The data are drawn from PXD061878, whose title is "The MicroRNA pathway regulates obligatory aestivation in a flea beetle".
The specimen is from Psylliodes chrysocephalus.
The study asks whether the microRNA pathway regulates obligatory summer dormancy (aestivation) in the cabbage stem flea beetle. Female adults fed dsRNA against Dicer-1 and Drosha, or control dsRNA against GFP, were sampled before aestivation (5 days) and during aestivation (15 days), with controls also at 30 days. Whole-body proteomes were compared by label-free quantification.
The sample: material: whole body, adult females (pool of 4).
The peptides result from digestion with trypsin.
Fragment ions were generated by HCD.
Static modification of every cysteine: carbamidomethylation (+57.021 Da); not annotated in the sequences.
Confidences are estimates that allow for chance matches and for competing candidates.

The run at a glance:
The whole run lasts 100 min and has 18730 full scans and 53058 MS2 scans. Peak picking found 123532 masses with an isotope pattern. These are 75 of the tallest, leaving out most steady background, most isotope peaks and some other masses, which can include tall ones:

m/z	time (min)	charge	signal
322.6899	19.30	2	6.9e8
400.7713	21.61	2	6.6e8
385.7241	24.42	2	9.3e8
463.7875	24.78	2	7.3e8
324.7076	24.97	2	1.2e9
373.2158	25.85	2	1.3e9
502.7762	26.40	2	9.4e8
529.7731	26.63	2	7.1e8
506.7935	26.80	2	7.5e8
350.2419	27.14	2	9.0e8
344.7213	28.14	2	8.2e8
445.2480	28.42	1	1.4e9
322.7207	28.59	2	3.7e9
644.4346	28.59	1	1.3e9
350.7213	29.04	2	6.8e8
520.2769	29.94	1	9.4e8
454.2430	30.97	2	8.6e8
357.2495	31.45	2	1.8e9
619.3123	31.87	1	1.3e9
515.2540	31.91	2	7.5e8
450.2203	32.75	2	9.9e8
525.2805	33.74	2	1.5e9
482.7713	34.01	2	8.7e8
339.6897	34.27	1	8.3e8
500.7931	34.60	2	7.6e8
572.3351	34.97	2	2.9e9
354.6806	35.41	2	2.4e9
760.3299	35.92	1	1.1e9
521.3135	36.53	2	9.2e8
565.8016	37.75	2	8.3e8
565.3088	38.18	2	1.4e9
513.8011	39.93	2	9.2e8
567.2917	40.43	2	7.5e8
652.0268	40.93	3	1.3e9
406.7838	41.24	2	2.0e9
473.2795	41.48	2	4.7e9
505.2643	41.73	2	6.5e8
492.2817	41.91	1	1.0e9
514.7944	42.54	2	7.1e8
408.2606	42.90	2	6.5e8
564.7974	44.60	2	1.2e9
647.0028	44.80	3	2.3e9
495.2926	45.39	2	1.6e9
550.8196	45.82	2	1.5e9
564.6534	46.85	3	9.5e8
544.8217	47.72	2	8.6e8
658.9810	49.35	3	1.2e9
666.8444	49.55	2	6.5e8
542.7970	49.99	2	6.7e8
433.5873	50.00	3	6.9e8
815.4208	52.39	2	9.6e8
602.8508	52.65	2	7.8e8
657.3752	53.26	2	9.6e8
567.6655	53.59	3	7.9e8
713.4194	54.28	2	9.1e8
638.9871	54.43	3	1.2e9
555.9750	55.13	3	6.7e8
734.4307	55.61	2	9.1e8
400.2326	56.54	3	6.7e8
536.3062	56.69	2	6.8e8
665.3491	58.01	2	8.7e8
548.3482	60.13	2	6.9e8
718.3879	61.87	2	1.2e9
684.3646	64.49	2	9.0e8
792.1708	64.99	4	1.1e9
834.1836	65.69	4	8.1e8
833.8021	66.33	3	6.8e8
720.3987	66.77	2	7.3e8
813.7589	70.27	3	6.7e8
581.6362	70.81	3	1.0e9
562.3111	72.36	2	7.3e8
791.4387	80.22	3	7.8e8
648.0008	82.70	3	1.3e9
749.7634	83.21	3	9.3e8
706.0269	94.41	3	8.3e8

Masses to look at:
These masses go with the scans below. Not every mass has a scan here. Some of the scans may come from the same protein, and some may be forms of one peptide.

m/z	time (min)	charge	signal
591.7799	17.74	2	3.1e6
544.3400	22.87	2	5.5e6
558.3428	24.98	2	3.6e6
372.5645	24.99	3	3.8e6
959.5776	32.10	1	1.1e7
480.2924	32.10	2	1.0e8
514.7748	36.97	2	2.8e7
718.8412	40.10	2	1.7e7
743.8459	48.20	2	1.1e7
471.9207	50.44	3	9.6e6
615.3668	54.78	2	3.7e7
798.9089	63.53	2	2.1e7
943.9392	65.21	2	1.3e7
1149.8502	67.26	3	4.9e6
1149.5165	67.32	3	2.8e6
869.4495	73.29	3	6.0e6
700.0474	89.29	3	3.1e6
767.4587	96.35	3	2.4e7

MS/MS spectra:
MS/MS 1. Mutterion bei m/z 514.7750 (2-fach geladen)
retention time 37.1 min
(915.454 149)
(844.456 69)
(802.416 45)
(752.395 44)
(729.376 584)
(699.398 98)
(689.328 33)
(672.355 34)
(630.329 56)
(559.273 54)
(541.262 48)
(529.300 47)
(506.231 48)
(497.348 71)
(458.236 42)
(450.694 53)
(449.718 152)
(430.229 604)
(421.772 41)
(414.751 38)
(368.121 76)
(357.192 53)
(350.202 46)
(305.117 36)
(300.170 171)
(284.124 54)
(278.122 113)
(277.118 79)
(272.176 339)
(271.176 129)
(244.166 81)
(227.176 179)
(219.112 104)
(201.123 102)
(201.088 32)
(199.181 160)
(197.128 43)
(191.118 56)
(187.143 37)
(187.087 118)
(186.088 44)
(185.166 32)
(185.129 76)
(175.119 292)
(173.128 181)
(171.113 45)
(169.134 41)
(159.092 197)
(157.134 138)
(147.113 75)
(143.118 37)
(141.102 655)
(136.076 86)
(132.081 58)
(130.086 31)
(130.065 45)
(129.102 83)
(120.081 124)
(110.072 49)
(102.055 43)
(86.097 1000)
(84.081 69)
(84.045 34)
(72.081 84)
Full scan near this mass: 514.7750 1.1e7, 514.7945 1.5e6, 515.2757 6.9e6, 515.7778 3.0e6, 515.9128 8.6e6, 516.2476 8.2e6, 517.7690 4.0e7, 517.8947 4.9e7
Assigned peaks:
86.097 immonium L/I
430.229 y4
729.376 y7
272.176 a2
159.092 immonium W
300.170 b2
449.718 y8-NH3²⁺
915.454 y8
129.102 y1-H2O
147.113 y1
84.081 immonium K-NH3
559.273 y5
284.124 internal EPG
357.192 b3
541.262 y5-H2O
171.113 internal GL
102.055 immonium E
458.236 y8²⁺
143.118 internal GL-CO
672.355 y6
84.045 immonium E-H2O
130.086 y1-NH3
Peptide call: IWGLEPGEK
Confidence: confident
Other candidates: none
From: Uncharacterized protein (PSYICH_LOCUS1639, A0A9P0CLT3)

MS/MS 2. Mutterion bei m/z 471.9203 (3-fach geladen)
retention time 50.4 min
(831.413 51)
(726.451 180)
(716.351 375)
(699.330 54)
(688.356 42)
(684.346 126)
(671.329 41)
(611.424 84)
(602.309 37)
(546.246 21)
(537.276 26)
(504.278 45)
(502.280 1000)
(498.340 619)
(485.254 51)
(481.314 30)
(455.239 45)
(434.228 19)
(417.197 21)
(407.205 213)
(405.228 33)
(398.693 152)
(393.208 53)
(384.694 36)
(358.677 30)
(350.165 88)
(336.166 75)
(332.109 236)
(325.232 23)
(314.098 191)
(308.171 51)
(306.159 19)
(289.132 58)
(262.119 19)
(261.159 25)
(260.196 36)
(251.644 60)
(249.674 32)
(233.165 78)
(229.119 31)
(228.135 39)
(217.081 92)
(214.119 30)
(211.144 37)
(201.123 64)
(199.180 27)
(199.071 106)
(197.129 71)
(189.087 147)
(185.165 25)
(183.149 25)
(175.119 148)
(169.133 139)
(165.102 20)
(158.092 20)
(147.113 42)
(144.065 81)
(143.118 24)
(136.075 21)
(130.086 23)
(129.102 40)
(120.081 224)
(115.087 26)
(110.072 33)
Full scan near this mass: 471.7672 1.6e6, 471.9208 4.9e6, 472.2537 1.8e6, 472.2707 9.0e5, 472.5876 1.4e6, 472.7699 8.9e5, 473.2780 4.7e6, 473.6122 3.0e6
Assigned peaks:
502.280 y4
716.351 b6
120.081 immonium F
407.205 b7²⁺
398.693 b7-NH3²⁺
175.119 y1
169.133 internal PV-CO
350.165 b6-NH3²⁺
197.129 internal PV
251.644 y4²⁺
289.132 y2-NH3
699.330 b6-NH3
308.171 b3
485.254 y4-NH3
455.239 b4
688.356 a6
602.309 b5
405.228 y3
110.072 immonium H
358.677 b6²⁺
143.118 a2
546.246 internal HFFN
158.092 y1-NH3
306.159 y2
262.119 internal FN
Peptide call: GLHFFNPVPVMR
Confidence: confident
Other candidates: none
From: 3-hydroxyacyl-CoA dehydrogenase (PSYICH_LOCUS2114, A0A9P0CJ37)

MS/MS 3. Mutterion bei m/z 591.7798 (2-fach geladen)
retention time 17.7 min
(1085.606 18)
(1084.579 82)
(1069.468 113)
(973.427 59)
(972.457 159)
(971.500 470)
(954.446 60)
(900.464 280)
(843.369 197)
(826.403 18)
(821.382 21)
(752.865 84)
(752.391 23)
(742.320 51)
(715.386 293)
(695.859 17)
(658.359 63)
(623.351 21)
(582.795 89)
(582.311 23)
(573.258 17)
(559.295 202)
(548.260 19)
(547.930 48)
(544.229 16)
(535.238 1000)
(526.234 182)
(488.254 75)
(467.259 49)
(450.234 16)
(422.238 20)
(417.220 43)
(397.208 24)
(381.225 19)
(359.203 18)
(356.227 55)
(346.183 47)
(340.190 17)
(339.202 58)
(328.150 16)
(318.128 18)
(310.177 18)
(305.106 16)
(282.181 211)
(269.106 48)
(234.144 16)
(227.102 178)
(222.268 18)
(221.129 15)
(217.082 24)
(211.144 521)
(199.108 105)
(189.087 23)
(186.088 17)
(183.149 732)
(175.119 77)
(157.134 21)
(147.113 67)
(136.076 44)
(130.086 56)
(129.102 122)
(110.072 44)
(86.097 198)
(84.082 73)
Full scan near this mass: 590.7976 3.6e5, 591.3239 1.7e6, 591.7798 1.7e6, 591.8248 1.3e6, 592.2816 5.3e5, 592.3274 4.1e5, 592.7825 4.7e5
Assigned peaks:
535.238 y9²⁺
183.149 a2
211.144 b2
86.097 immonium L/I
843.369 y7
526.234 y9-H2O²⁺
227.102 internal PE
129.102 y1-H2O
1069.468 y9
199.108 internal PE-CO
84.082 immonium K-NH3
147.113 y1
130.086 y1-NH3
742.320 y6
136.076 immonium Y
217.082 internal TD
397.208 y3
189.087 internal TD-CO
310.177 y2
318.128 internal TTD
340.190 b3
544.229 internal PETTD
328.150 internal PET
Peptide call: IPETTDESYK
Confidence: confident
Other candidates: none
From: 3-hydroxyacyl-CoA dehydrogenase (PSYICH_LOCUS2114, A0A9P0CJ37)

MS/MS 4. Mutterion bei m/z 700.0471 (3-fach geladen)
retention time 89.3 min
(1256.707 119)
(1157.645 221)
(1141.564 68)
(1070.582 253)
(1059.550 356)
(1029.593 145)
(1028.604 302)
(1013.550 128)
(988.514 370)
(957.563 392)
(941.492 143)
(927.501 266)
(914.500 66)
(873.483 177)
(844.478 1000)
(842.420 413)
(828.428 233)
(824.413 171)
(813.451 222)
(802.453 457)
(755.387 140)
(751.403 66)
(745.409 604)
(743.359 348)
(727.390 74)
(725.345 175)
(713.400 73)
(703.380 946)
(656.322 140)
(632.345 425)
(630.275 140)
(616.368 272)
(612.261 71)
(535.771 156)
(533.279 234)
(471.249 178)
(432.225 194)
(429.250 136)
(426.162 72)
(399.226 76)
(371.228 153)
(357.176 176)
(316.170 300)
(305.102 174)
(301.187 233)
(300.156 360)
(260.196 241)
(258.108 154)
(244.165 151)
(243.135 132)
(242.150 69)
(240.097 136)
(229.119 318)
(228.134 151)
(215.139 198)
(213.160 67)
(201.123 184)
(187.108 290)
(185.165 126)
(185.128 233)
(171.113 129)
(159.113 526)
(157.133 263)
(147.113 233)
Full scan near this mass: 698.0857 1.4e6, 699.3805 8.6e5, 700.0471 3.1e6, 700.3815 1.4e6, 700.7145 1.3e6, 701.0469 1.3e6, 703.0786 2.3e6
Assigned peaks:
844.478 y7
745.409 y6
159.113 a2
842.420 b8
957.563 y8
300.156 internal ADL
743.359 b7
1028.604 y9
187.108 b2
616.368 y5
260.196 y2
147.113 y1
1157.645 y10
357.176 internal VEQ
725.345 b7-H2O
824.413 b8-H2O
371.228 y3-H2O
941.492 b9
630.275 b6
1256.707 y11
399.226 internal ADLV
727.390 y6-H2O
612.261 b6-H2O
1141.564 b11
Peptide call: SVEQADLVVEAIVENLEIK
Confidence: confident
Other candidates: none
From: 3-hydroxyacyl-CoA dehydrogenase (PSYICH_LOCUS2114, A0A9P0CJ37)

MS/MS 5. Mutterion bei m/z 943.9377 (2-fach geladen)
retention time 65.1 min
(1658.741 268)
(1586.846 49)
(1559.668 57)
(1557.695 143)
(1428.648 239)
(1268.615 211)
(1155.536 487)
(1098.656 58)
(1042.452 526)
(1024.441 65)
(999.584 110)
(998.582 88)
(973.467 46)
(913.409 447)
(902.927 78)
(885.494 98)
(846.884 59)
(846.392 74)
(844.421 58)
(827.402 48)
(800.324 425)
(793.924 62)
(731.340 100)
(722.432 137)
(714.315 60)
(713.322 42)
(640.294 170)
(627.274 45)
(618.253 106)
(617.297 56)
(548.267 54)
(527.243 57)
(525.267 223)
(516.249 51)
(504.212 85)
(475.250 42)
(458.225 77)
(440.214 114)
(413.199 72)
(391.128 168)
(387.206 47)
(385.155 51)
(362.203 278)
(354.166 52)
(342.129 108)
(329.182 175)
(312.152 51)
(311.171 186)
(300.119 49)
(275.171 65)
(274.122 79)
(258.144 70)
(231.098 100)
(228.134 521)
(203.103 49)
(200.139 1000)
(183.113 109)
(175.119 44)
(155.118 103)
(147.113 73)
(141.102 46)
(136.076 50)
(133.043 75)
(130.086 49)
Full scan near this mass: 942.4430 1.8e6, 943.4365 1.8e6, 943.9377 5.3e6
Assigned peaks:
200.139 a2
1042.452 y8
228.134 b2
1155.536 y9
913.409 y7
800.324 y6
362.203 y3
1658.741 y13
1428.648 y11
525.267 y4
1268.615 y10
311.171 b3-H2O
329.182 b3
640.294 y5
391.128 internal TEC
1557.695 y12
440.214 b4-H2O
618.253 b5
731.340 b6
231.098 internal TE
504.212 internal ITEC
274.122 internal CL
458.225 b4
133.043 immonium C(cam)
147.113 y1
258.144 y2-NH3
1024.441 y8-H2O
275.171 y2
714.315 b6-NH3
844.421 b7
516.249 internal ECLL
312.152 b3-NH3
136.076 immonium Y
203.103 internal TE-CO
130.086 y1-NH3
827.402 b7-NH3
387.206 internal CLL
973.467 b8
713.322 b6-H2O
Peptide call: NITECLLELCDYSQK isolated at M+1
Confidence: confident
Other candidates: none
From: Uncharacterized protein (PSYICH_LOCUS1639, A0A9P0CLT3)

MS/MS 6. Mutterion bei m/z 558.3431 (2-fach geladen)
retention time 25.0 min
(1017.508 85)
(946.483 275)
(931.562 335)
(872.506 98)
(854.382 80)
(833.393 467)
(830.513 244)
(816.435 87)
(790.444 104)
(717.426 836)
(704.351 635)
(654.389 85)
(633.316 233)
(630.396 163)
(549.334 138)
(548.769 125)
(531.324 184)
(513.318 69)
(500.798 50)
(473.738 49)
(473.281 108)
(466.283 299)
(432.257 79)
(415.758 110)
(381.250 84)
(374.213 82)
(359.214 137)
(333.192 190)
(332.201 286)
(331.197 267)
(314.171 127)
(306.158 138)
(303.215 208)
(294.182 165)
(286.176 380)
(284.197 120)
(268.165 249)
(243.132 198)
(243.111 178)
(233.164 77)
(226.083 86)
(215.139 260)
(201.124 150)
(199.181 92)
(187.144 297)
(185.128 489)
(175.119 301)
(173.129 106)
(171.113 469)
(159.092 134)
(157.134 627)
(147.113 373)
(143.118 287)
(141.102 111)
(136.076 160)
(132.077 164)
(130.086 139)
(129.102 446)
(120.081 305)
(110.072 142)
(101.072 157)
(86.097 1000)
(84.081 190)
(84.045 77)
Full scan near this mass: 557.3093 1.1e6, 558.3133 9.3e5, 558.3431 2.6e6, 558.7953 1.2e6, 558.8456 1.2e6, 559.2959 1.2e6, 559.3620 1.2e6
Assigned peaks:
86.097 immonium L/I
717.426 y6
157.134 a2
185.128 b2
286.176 b3
931.562 y8
175.119 y1
466.283 y8²⁺
187.144 internal LT-CO
215.139 internal LT
268.165 b3-H2O
830.513 y7
303.215 y2
84.081 immonium K-NH3
531.324 y4
630.396 y5
201.124 internal IS
549.334 precursor-H2O²⁺
359.214 y6²⁺
415.758 y7²⁺
173.129 internal IS-CO
381.250 b4-H2O
432.257 y3
84.045 immonium E-H2O
513.318 y4-H2O
Peptide call: ALTISVVEKR
Confidence: confident
Other candidates: none
From: Uncharacterized protein (PSYICH_LOCUS1639, A0A9P0CLT3)

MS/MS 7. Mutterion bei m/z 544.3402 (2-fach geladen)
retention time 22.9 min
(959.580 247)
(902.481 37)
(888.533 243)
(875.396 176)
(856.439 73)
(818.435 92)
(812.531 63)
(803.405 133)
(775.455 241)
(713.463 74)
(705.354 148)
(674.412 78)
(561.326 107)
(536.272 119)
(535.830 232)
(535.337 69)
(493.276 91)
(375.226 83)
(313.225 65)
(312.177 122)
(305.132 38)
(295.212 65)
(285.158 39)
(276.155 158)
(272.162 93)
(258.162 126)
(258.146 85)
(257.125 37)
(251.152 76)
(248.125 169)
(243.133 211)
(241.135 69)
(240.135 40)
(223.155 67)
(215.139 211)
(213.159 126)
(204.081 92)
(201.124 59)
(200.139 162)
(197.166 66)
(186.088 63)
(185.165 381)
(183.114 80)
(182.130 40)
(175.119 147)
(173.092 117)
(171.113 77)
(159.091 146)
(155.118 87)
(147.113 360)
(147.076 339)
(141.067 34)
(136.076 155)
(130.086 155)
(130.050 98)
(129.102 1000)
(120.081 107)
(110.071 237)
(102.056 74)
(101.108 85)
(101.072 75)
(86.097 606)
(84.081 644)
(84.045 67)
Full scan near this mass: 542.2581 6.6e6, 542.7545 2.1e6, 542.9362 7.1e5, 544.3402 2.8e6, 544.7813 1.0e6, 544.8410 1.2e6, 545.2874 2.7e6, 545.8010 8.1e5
Assigned peaks:
129.102 y1-H2O
84.081 immonium K-NH3
86.097 immonium L/I
147.113 y1
959.580 y9
888.533 y8
775.455 y7
535.830 precursor-NH3²⁺
200.139 b2
276.155 y2
130.086 y1-NH3
561.326 y5
272.162 y5-H2O²⁺
258.146 y2-H2O
101.108 a1
375.226 y3
183.114 b2-NH3
674.412 y6
102.056 immonium E
713.463 b7
535.337 precursor-H2O²⁺
84.045 immonium E-H2O
313.225 b3
295.212 b3-H2O
812.531 b8
182.130 b2-H2O
Peptide call: KALTISVVEK
Confidence: confident
Other candidates: none
From: Uncharacterized protein (PSYICH_LOCUS1639, A0A9P0CLT3)

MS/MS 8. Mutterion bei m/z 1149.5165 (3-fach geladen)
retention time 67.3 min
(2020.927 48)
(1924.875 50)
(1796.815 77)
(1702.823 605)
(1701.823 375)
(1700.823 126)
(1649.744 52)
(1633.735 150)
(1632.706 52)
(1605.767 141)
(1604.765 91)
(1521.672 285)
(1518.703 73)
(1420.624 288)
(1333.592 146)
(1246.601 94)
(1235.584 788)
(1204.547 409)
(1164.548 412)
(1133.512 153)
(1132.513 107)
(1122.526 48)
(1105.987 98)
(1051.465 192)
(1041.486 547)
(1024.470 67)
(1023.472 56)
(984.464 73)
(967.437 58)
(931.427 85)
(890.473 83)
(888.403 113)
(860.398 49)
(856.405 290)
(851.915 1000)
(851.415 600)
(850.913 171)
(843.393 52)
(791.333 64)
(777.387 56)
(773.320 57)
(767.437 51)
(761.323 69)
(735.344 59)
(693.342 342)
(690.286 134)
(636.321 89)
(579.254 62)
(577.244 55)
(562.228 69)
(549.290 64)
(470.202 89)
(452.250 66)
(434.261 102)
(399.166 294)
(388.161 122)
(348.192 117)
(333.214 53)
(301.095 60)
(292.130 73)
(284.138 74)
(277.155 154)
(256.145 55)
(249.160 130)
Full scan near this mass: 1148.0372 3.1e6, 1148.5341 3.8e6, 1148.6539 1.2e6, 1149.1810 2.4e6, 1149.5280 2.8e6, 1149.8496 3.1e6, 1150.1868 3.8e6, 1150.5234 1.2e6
Assigned peaks:
1235.584 b10
1041.486 y10
1164.548 b9
1204.547 y11
693.342 y7
399.166 internal PWD
856.405 y8
1420.624 y13
1521.672 y14
1051.465 b8
277.155 internal YI
1633.735 b13
1333.592 y12
690.286 internal PWDYQ
249.160 internal YI-CO
388.161 b3
348.192 internal YIA
888.403 b7
434.261 y4
1105.987 y19²⁺
636.321 y6
470.202 internal APWD
1796.815 b14
284.138 internal PW
984.464 y9
292.130 internal YQ
562.228 internal PWDY
1024.470 y10-H2O iso1
791.333 internal PWDYQT
549.290 y5
967.437 y9-NH3
1023.472 y10-H2O
256.145 internal PW-CO
333.214 y3
1649.744 y15
1632.706 y15-NH3
1924.875 b15
Peptide call: SNWLSYHYIAPWDYQTSEYGQYGSDTVSK isolated at M+1
Confidence: confident
Other candidates: none
From: Uncharacterized protein (PSYICH_LOCUS1639, A0A9P0CLT3)

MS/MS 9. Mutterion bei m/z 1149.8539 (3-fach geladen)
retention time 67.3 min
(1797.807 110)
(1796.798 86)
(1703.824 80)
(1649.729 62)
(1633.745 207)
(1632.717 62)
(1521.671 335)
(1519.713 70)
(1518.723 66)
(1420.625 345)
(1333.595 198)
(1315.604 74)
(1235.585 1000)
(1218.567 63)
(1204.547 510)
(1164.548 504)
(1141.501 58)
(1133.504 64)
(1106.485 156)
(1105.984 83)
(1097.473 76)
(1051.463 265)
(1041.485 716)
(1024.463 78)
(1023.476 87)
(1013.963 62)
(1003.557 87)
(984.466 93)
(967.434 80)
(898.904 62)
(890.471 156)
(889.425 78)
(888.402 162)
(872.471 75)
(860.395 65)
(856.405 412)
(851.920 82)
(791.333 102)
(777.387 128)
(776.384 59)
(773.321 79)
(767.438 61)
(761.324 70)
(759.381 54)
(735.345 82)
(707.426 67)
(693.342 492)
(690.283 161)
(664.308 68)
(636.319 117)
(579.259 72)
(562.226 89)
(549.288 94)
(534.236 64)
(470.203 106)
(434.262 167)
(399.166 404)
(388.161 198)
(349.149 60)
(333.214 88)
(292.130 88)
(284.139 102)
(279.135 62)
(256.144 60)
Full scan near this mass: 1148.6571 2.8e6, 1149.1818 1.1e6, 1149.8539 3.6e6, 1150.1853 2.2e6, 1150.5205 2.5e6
Assigned peaks:
1235.585 b10
1041.485 y10
1204.547 y11
1164.548 b9
693.342 y7
856.405 y8
399.166 internal PWD
1420.625 y13
1521.671 y14
1051.463 b8
1633.745 b13
388.161 b3
1333.595 y12
434.262 y4
888.402 b7
1106.485 y19²⁺ iso1
636.319 y6
1797.807 b14 iso1
470.203 internal APWD
791.333 internal PWDYQT
284.139 internal PW
549.288 y5
984.466 y9
562.226 internal PWDY
333.214 y3
292.130 internal YQ
1023.476 y10-H2O
1796.798 b14
1105.984 y19²⁺
967.434 y9-NH3
1024.463 y10-NH3
1097.473 y19-NH3²⁺
1315.604 b11-NH3
1518.723 b12
1218.567 b10-NH3
898.904 b14²⁺
1649.729 y15
1632.717 y15-NH3
256.144 internal PW-CO
349.149 internal YGQ
1141.501 y20²⁺
Peptide call: SNWLSYHYIAPWDYQTSEYGQYGSDTVSK isolated at M+2
Confidence: confident
Other candidates: none
From: Uncharacterized protein (PSYICH_LOCUS1639, A0A9P0CLT3)

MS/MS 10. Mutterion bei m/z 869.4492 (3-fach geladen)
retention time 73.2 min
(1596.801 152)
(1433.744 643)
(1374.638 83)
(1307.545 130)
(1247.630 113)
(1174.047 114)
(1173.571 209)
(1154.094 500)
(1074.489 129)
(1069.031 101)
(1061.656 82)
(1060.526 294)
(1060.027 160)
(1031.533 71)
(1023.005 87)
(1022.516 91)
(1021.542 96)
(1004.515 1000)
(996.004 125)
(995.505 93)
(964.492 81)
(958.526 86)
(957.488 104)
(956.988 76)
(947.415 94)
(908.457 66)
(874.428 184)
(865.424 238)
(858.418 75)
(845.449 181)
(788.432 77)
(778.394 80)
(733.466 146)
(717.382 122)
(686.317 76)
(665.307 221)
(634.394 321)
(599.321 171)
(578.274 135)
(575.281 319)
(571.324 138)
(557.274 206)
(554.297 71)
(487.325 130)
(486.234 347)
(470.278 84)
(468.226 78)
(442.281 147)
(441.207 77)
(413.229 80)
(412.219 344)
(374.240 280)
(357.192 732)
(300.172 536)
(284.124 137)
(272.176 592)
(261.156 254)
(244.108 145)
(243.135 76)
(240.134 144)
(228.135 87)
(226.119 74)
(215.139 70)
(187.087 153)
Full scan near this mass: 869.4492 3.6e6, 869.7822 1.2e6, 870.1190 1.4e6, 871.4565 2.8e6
Assigned peaks:
1004.515 y17²⁺
357.192 b3
1433.744 y12
272.176 a2
300.172 b2
1154.094 y20²⁺
486.234 internal WGLE
412.219 internal PGEK
634.394 y5
575.281 internal PGEKY
1060.526 b18²⁺
374.240 y3
261.156 y2
599.321 b5
1060.027 y18-H2O²⁺
1596.801 y13
442.281 a4
733.466 y6
244.108 internal WG
571.324 a5
284.124 internal EPG
487.325 y4
996.004 y17-NH3²⁺
717.382 y12²⁺
1069.031 y18²⁺
995.505 y17-H2O²⁺
228.135 internal NL
470.278 b4
1061.656 y9
243.135 internal LE
215.139 internal LE-CO
Peptide call: IWGLEPGEKYPCDTNLVFILNK
Confidence: confident
Other candidates: none
From: Uncharacterized protein (PSYICH_LOCUS1639, A0A9P0CLT3)

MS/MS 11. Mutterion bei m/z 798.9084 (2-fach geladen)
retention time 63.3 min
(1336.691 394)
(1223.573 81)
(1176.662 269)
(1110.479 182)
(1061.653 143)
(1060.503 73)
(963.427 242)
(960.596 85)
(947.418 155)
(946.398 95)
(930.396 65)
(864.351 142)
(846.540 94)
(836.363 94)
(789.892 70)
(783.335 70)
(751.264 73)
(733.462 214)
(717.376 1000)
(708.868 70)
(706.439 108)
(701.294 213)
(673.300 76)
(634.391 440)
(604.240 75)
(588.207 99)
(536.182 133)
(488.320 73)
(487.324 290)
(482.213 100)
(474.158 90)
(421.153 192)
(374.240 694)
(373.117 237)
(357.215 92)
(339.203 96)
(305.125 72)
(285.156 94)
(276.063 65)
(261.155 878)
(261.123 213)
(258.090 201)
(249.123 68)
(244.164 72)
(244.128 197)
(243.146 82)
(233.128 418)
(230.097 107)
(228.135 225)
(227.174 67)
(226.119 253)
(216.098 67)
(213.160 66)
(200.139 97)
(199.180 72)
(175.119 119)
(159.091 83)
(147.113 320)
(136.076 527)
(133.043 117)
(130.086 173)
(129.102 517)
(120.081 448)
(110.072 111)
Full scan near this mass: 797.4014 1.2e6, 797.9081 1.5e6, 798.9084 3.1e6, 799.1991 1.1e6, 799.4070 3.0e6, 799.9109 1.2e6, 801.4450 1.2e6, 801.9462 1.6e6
Relative to scan 10, the neutral mass is about 1009.52 Da lighter. The peaks in common include scan 10's y2, y3, y4, y5, y6 and y12²⁺.
Assigned peaks:
717.376 y12²⁺
261.155 y2
374.240 y3
136.076 immonium Y
129.102 y1-H2O
120.081 immonium F
634.391 y5
233.128 a2
1336.691 y11
147.113 y1
487.324 y4
1176.662 y10
963.427 b8
373.117 internal PCD
228.135 internal NL
733.462 y6
261.123 b2
701.294 internal PCDTNL
258.090 internal PC
244.128 y2-NH3
421.153 b3
130.086 y1-NH3
864.351 b7
536.182 b4
133.043 immonium C(cam)
230.097 internal PC-CO
588.207 internal PCDTN
200.139 internal NL-CO
946.398 b8-NH3
846.540 y7
836.363 a7
357.215 y3-NH3
960.596 y8
243.146 y2-H2O
1223.573 b10
751.264 b6
199.180 internal IL-CO
708.868 y12-NH3²⁺
227.174 internal IL
216.098 internal TN
213.160 internal LV
276.063 internal CD
Peptide call: YPCDTNLVFILNK
Confidence: confident
Other candidates: none
From: Uncharacterized protein (PSYICH_LOCUS1639, A0A9P0CLT3)

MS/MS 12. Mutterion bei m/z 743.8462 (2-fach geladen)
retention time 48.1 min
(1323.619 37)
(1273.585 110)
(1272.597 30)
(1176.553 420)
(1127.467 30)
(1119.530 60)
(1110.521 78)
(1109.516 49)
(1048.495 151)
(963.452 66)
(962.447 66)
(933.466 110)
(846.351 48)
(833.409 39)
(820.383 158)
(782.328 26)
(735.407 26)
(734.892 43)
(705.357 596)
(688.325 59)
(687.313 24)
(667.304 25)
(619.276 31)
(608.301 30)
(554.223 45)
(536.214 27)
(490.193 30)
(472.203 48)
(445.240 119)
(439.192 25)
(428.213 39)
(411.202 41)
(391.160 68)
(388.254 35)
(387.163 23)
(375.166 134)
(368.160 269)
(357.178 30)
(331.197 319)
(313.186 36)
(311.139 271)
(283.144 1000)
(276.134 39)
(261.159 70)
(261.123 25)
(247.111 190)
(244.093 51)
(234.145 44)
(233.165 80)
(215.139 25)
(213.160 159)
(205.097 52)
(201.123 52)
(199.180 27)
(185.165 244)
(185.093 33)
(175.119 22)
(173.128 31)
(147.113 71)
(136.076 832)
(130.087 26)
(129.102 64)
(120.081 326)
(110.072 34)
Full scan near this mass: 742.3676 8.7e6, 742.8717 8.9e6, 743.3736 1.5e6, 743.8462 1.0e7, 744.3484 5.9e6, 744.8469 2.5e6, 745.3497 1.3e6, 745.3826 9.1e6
Assigned peaks:
283.144 a2
136.076 immonium Y
705.357 y6
1176.553 y11
120.081 immonium F
331.197 y3
311.139 b2
368.160 b3
820.383 y7
1048.495 y9
375.166 internal PYN
445.240 y4
933.466 y8
147.113 y1
391.160 internal FGAD
129.102 y1-H2O
1119.530 y10
688.325 y6-NH3
205.097 internal FG
244.093 internal GAD
554.223 b5
234.145 y2
411.202 a4
428.213 y4-NH3
276.134 internal FGA
1323.619 y12
313.186 y3-H2O
185.093 internal PS
357.178 internal GADL
608.301 y5
490.193 internal DPYN
536.214 b5-H2O
782.328 b7
130.087 y1-NH3
439.192 b4
261.123 internal PY
667.304 b6
Peptide call: YFGADLDPYNPSK
Confidence: confident
Other candidates: none
From: Uncharacterized protein (PSYICH_LOCUS1639, A0A9P0CLT3)

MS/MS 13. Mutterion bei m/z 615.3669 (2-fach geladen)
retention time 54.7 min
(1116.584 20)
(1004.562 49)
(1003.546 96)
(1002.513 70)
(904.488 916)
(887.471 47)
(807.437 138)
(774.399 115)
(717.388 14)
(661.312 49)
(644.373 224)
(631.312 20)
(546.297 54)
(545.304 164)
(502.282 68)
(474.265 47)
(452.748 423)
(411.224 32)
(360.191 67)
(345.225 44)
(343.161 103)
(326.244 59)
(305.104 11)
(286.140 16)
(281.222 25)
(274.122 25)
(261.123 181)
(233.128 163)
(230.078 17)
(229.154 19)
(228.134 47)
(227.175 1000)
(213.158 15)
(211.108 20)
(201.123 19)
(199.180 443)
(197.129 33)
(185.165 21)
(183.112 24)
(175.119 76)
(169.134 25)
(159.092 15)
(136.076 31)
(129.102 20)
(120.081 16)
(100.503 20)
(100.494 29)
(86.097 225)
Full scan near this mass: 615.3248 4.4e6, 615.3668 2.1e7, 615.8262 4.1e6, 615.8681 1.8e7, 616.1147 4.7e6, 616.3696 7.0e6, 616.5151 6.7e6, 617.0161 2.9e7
Assigned peaks:
227.175 b2
904.488 y8
199.180 a2
452.748 y8²⁺
86.097 immonium L/I
644.373 y6
261.123 internal PY
545.304 y5
233.128 internal PY-CO
807.437 y7
175.119 y1
502.282 y9²⁺
360.191 internal VPY
326.244 b3
474.265 y4
345.225 y3
197.129 internal VP
136.076 immonium Y
169.134 internal VP-CO
185.165 internal LV-CO
631.312 internal PYVAEA
213.158 internal LV
Peptide call: LLVPYVAEAVR
Confidence: confident
Other candidates: none
From: 3-hydroxyacyl-CoA dehydrogenase (PSYICH_LOCUS2114, A0A9P0CJ37)
Further peaks fit a co-eluting peptide: LNDILDEIER/2 at m/z 615.32, with b2 228.134, b3 343.161, y5 661.312, y6 774.399, y8 1002.513

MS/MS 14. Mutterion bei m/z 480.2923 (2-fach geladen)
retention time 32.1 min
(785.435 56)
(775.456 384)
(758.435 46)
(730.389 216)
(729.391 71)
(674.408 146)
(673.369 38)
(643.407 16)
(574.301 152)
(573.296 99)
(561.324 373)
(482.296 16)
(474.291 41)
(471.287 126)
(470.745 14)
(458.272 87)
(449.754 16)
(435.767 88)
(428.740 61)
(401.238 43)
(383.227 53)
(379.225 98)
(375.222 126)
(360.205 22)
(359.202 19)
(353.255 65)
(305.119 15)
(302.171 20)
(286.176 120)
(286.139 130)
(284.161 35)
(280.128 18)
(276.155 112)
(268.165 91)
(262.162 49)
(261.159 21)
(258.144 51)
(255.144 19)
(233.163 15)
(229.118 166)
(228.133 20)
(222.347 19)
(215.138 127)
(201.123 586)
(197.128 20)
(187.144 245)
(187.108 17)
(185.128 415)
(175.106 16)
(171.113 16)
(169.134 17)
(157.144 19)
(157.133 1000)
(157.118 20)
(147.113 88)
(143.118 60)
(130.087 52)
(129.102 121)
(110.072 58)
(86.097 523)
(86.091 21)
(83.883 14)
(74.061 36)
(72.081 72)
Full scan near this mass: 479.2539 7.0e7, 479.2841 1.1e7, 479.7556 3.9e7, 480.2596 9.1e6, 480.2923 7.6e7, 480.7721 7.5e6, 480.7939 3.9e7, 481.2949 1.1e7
Relative to scan 7, the neutral mass is about 128.10 Da lighter. Shared peaks include that scan's y1, y2, y3, y5, y6 and y7. Moved by the same mass: that scan's b3 to 185.128 (b2 here).
Assigned peaks:
157.133 a2
201.123 internal IS
86.097 immonium L/I
185.128 b2
775.456 y7
561.324 y5
187.144 internal LT-CO
229.118 internal VE
674.408 y6
215.138 internal LT
375.222 y3
471.287 precursor-H2O²⁺
129.102 y1-H2O
286.176 b3
276.155 y2
379.225 y7-H2O²⁺
268.165 b3-H2O
147.113 y1
435.767 y8-H2O²⁺
72.081 immonium V
130.087 y1-NH3
258.144 y2-H2O
758.435 y7-NH3
401.238 internal TISV
474.291 y4
74.061 immonium T
284.161 internal TIS-H2O
197.128 internal LT-H2O
302.171 internal TIS
187.108 internal SV
Peptide call: ALTISVVEK
Confidence: confident
Other candidates: none
From: Uncharacterized protein (PSYICH_LOCUS1639, A0A9P0CLT3)

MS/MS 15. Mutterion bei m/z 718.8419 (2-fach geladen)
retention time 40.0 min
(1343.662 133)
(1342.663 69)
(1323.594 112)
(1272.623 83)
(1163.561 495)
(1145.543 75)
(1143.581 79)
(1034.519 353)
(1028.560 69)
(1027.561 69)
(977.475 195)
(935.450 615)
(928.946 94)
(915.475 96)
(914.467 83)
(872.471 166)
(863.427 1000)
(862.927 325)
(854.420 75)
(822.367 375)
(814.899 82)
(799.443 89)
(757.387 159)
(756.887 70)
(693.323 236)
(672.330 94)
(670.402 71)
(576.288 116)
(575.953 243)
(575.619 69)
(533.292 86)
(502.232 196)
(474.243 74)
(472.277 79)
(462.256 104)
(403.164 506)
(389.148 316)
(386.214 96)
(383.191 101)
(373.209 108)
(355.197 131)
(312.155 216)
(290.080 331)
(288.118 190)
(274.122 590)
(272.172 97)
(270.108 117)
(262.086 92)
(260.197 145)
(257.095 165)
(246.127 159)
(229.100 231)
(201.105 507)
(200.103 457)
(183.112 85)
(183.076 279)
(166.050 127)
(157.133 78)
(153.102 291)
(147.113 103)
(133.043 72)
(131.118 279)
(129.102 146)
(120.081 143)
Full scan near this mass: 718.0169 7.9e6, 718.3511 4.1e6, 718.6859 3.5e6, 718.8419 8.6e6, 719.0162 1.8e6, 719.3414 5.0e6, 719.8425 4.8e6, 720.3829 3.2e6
Assigned peaks:
935.450 y8
274.122 b2
403.164 b3
1163.561 y10
822.367 y7
1034.519 y9
389.148 internal CEV
693.323 y6
502.232 b4
246.127 a2
129.102 y1-H2O
260.197 y2
1323.594 y11
462.256 y4
147.113 y1
533.292 y5
1145.543 y10-H2O
133.043 immonium C(cam)
Peptide call: ICEVLECASDLK
Confidence: confident
Other candidates: none
From: Uncharacterized protein (PSYICH_LOCUS1639, A0A9P0CLT3)
Further peaks fit a co-eluting peptide: AQPMPDGLAEDIDEGKVNPR/3 at m/z 718.02, with b2 200.103, y2 272.172, y3 386.214, y6 670.402, y7 799.443, y8 914.467, y12 1342.663

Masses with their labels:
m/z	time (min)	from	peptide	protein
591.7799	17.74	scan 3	IPETTDESYK	3-hydroxyacyl-CoA dehydrogenase (A0A9P0CJ37)
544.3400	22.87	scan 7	KALTISVVEK	Uncharacterized protein (A0A9P0CLT3)
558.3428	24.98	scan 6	ALTISVVEKR	Uncharacterized protein (A0A9P0CLT3)
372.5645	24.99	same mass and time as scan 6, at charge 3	ALTISVVEKR	Uncharacterized protein (A0A9P0CLT3)
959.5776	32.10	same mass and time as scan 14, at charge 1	ALTISVVEK	Uncharacterized protein (A0A9P0CLT3)
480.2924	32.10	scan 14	ALTISVVEK	Uncharacterized protein (A0A9P0CLT3)
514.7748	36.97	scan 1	IWGLEPGEK	Uncharacterized protein (A0A9P0CLT3)
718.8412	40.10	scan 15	ICEVLECASDLK	Uncharacterized protein (A0A9P0CLT3)
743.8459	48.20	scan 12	YFGADLDPYNPSK	Uncharacterized protein (A0A9P0CLT3)
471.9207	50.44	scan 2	GLHFFNPVPVMR	3-hydroxyacyl-CoA dehydrogenase (A0A9P0CJ37)
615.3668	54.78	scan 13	LLVPYVAEAVR	3-hydroxyacyl-CoA dehydrogenase (A0A9P0CJ37)
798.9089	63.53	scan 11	YPCDTNLVFILNK	Uncharacterized protein (A0A9P0CLT3)
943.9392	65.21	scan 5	NITECLLELCDYSQK isolated at M+1	Uncharacterized protein (A0A9P0CLT3)
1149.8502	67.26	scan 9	SNWLSYHYIAPWDYQTSEYGQYGSDTVSK isolated at M+2	Uncharacterized protein (A0A9P0CLT3)
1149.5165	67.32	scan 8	SNWLSYHYIAPWDYQTSEYGQYGSDTVSK isolated at M+1	Uncharacterized protein (A0A9P0CLT3)
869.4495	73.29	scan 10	IWGLEPGEKYPCDTNLVFILNK	Uncharacterized protein (A0A9P0CLT3)
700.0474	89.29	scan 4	SVEQADLVVEAIVENLEIK	3-hydroxyacyl-CoA dehydrogenase (A0A9P0CJ37)
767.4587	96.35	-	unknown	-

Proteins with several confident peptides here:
- Scans 1, 5, 6, 7, 8, 9, 10, 11, 12, 14 and 15: 10 peptides of Uncharacterized protein (PSYICH_LOCUS1639, A0A9P0CLT3). These scans cover residues 117-129, 224-274, 278-289 and 298-323 of its 328 residues.
- Scans 2, 3, 4 and 13: 4 peptides of 3-hydroxyacyl-CoA dehydrogenase (PSYICH_LOCUS2114, A0A9P0CJ37). These scans cover residues 105-123, 164-175, 182-191 and 218-228 of its 311 residues.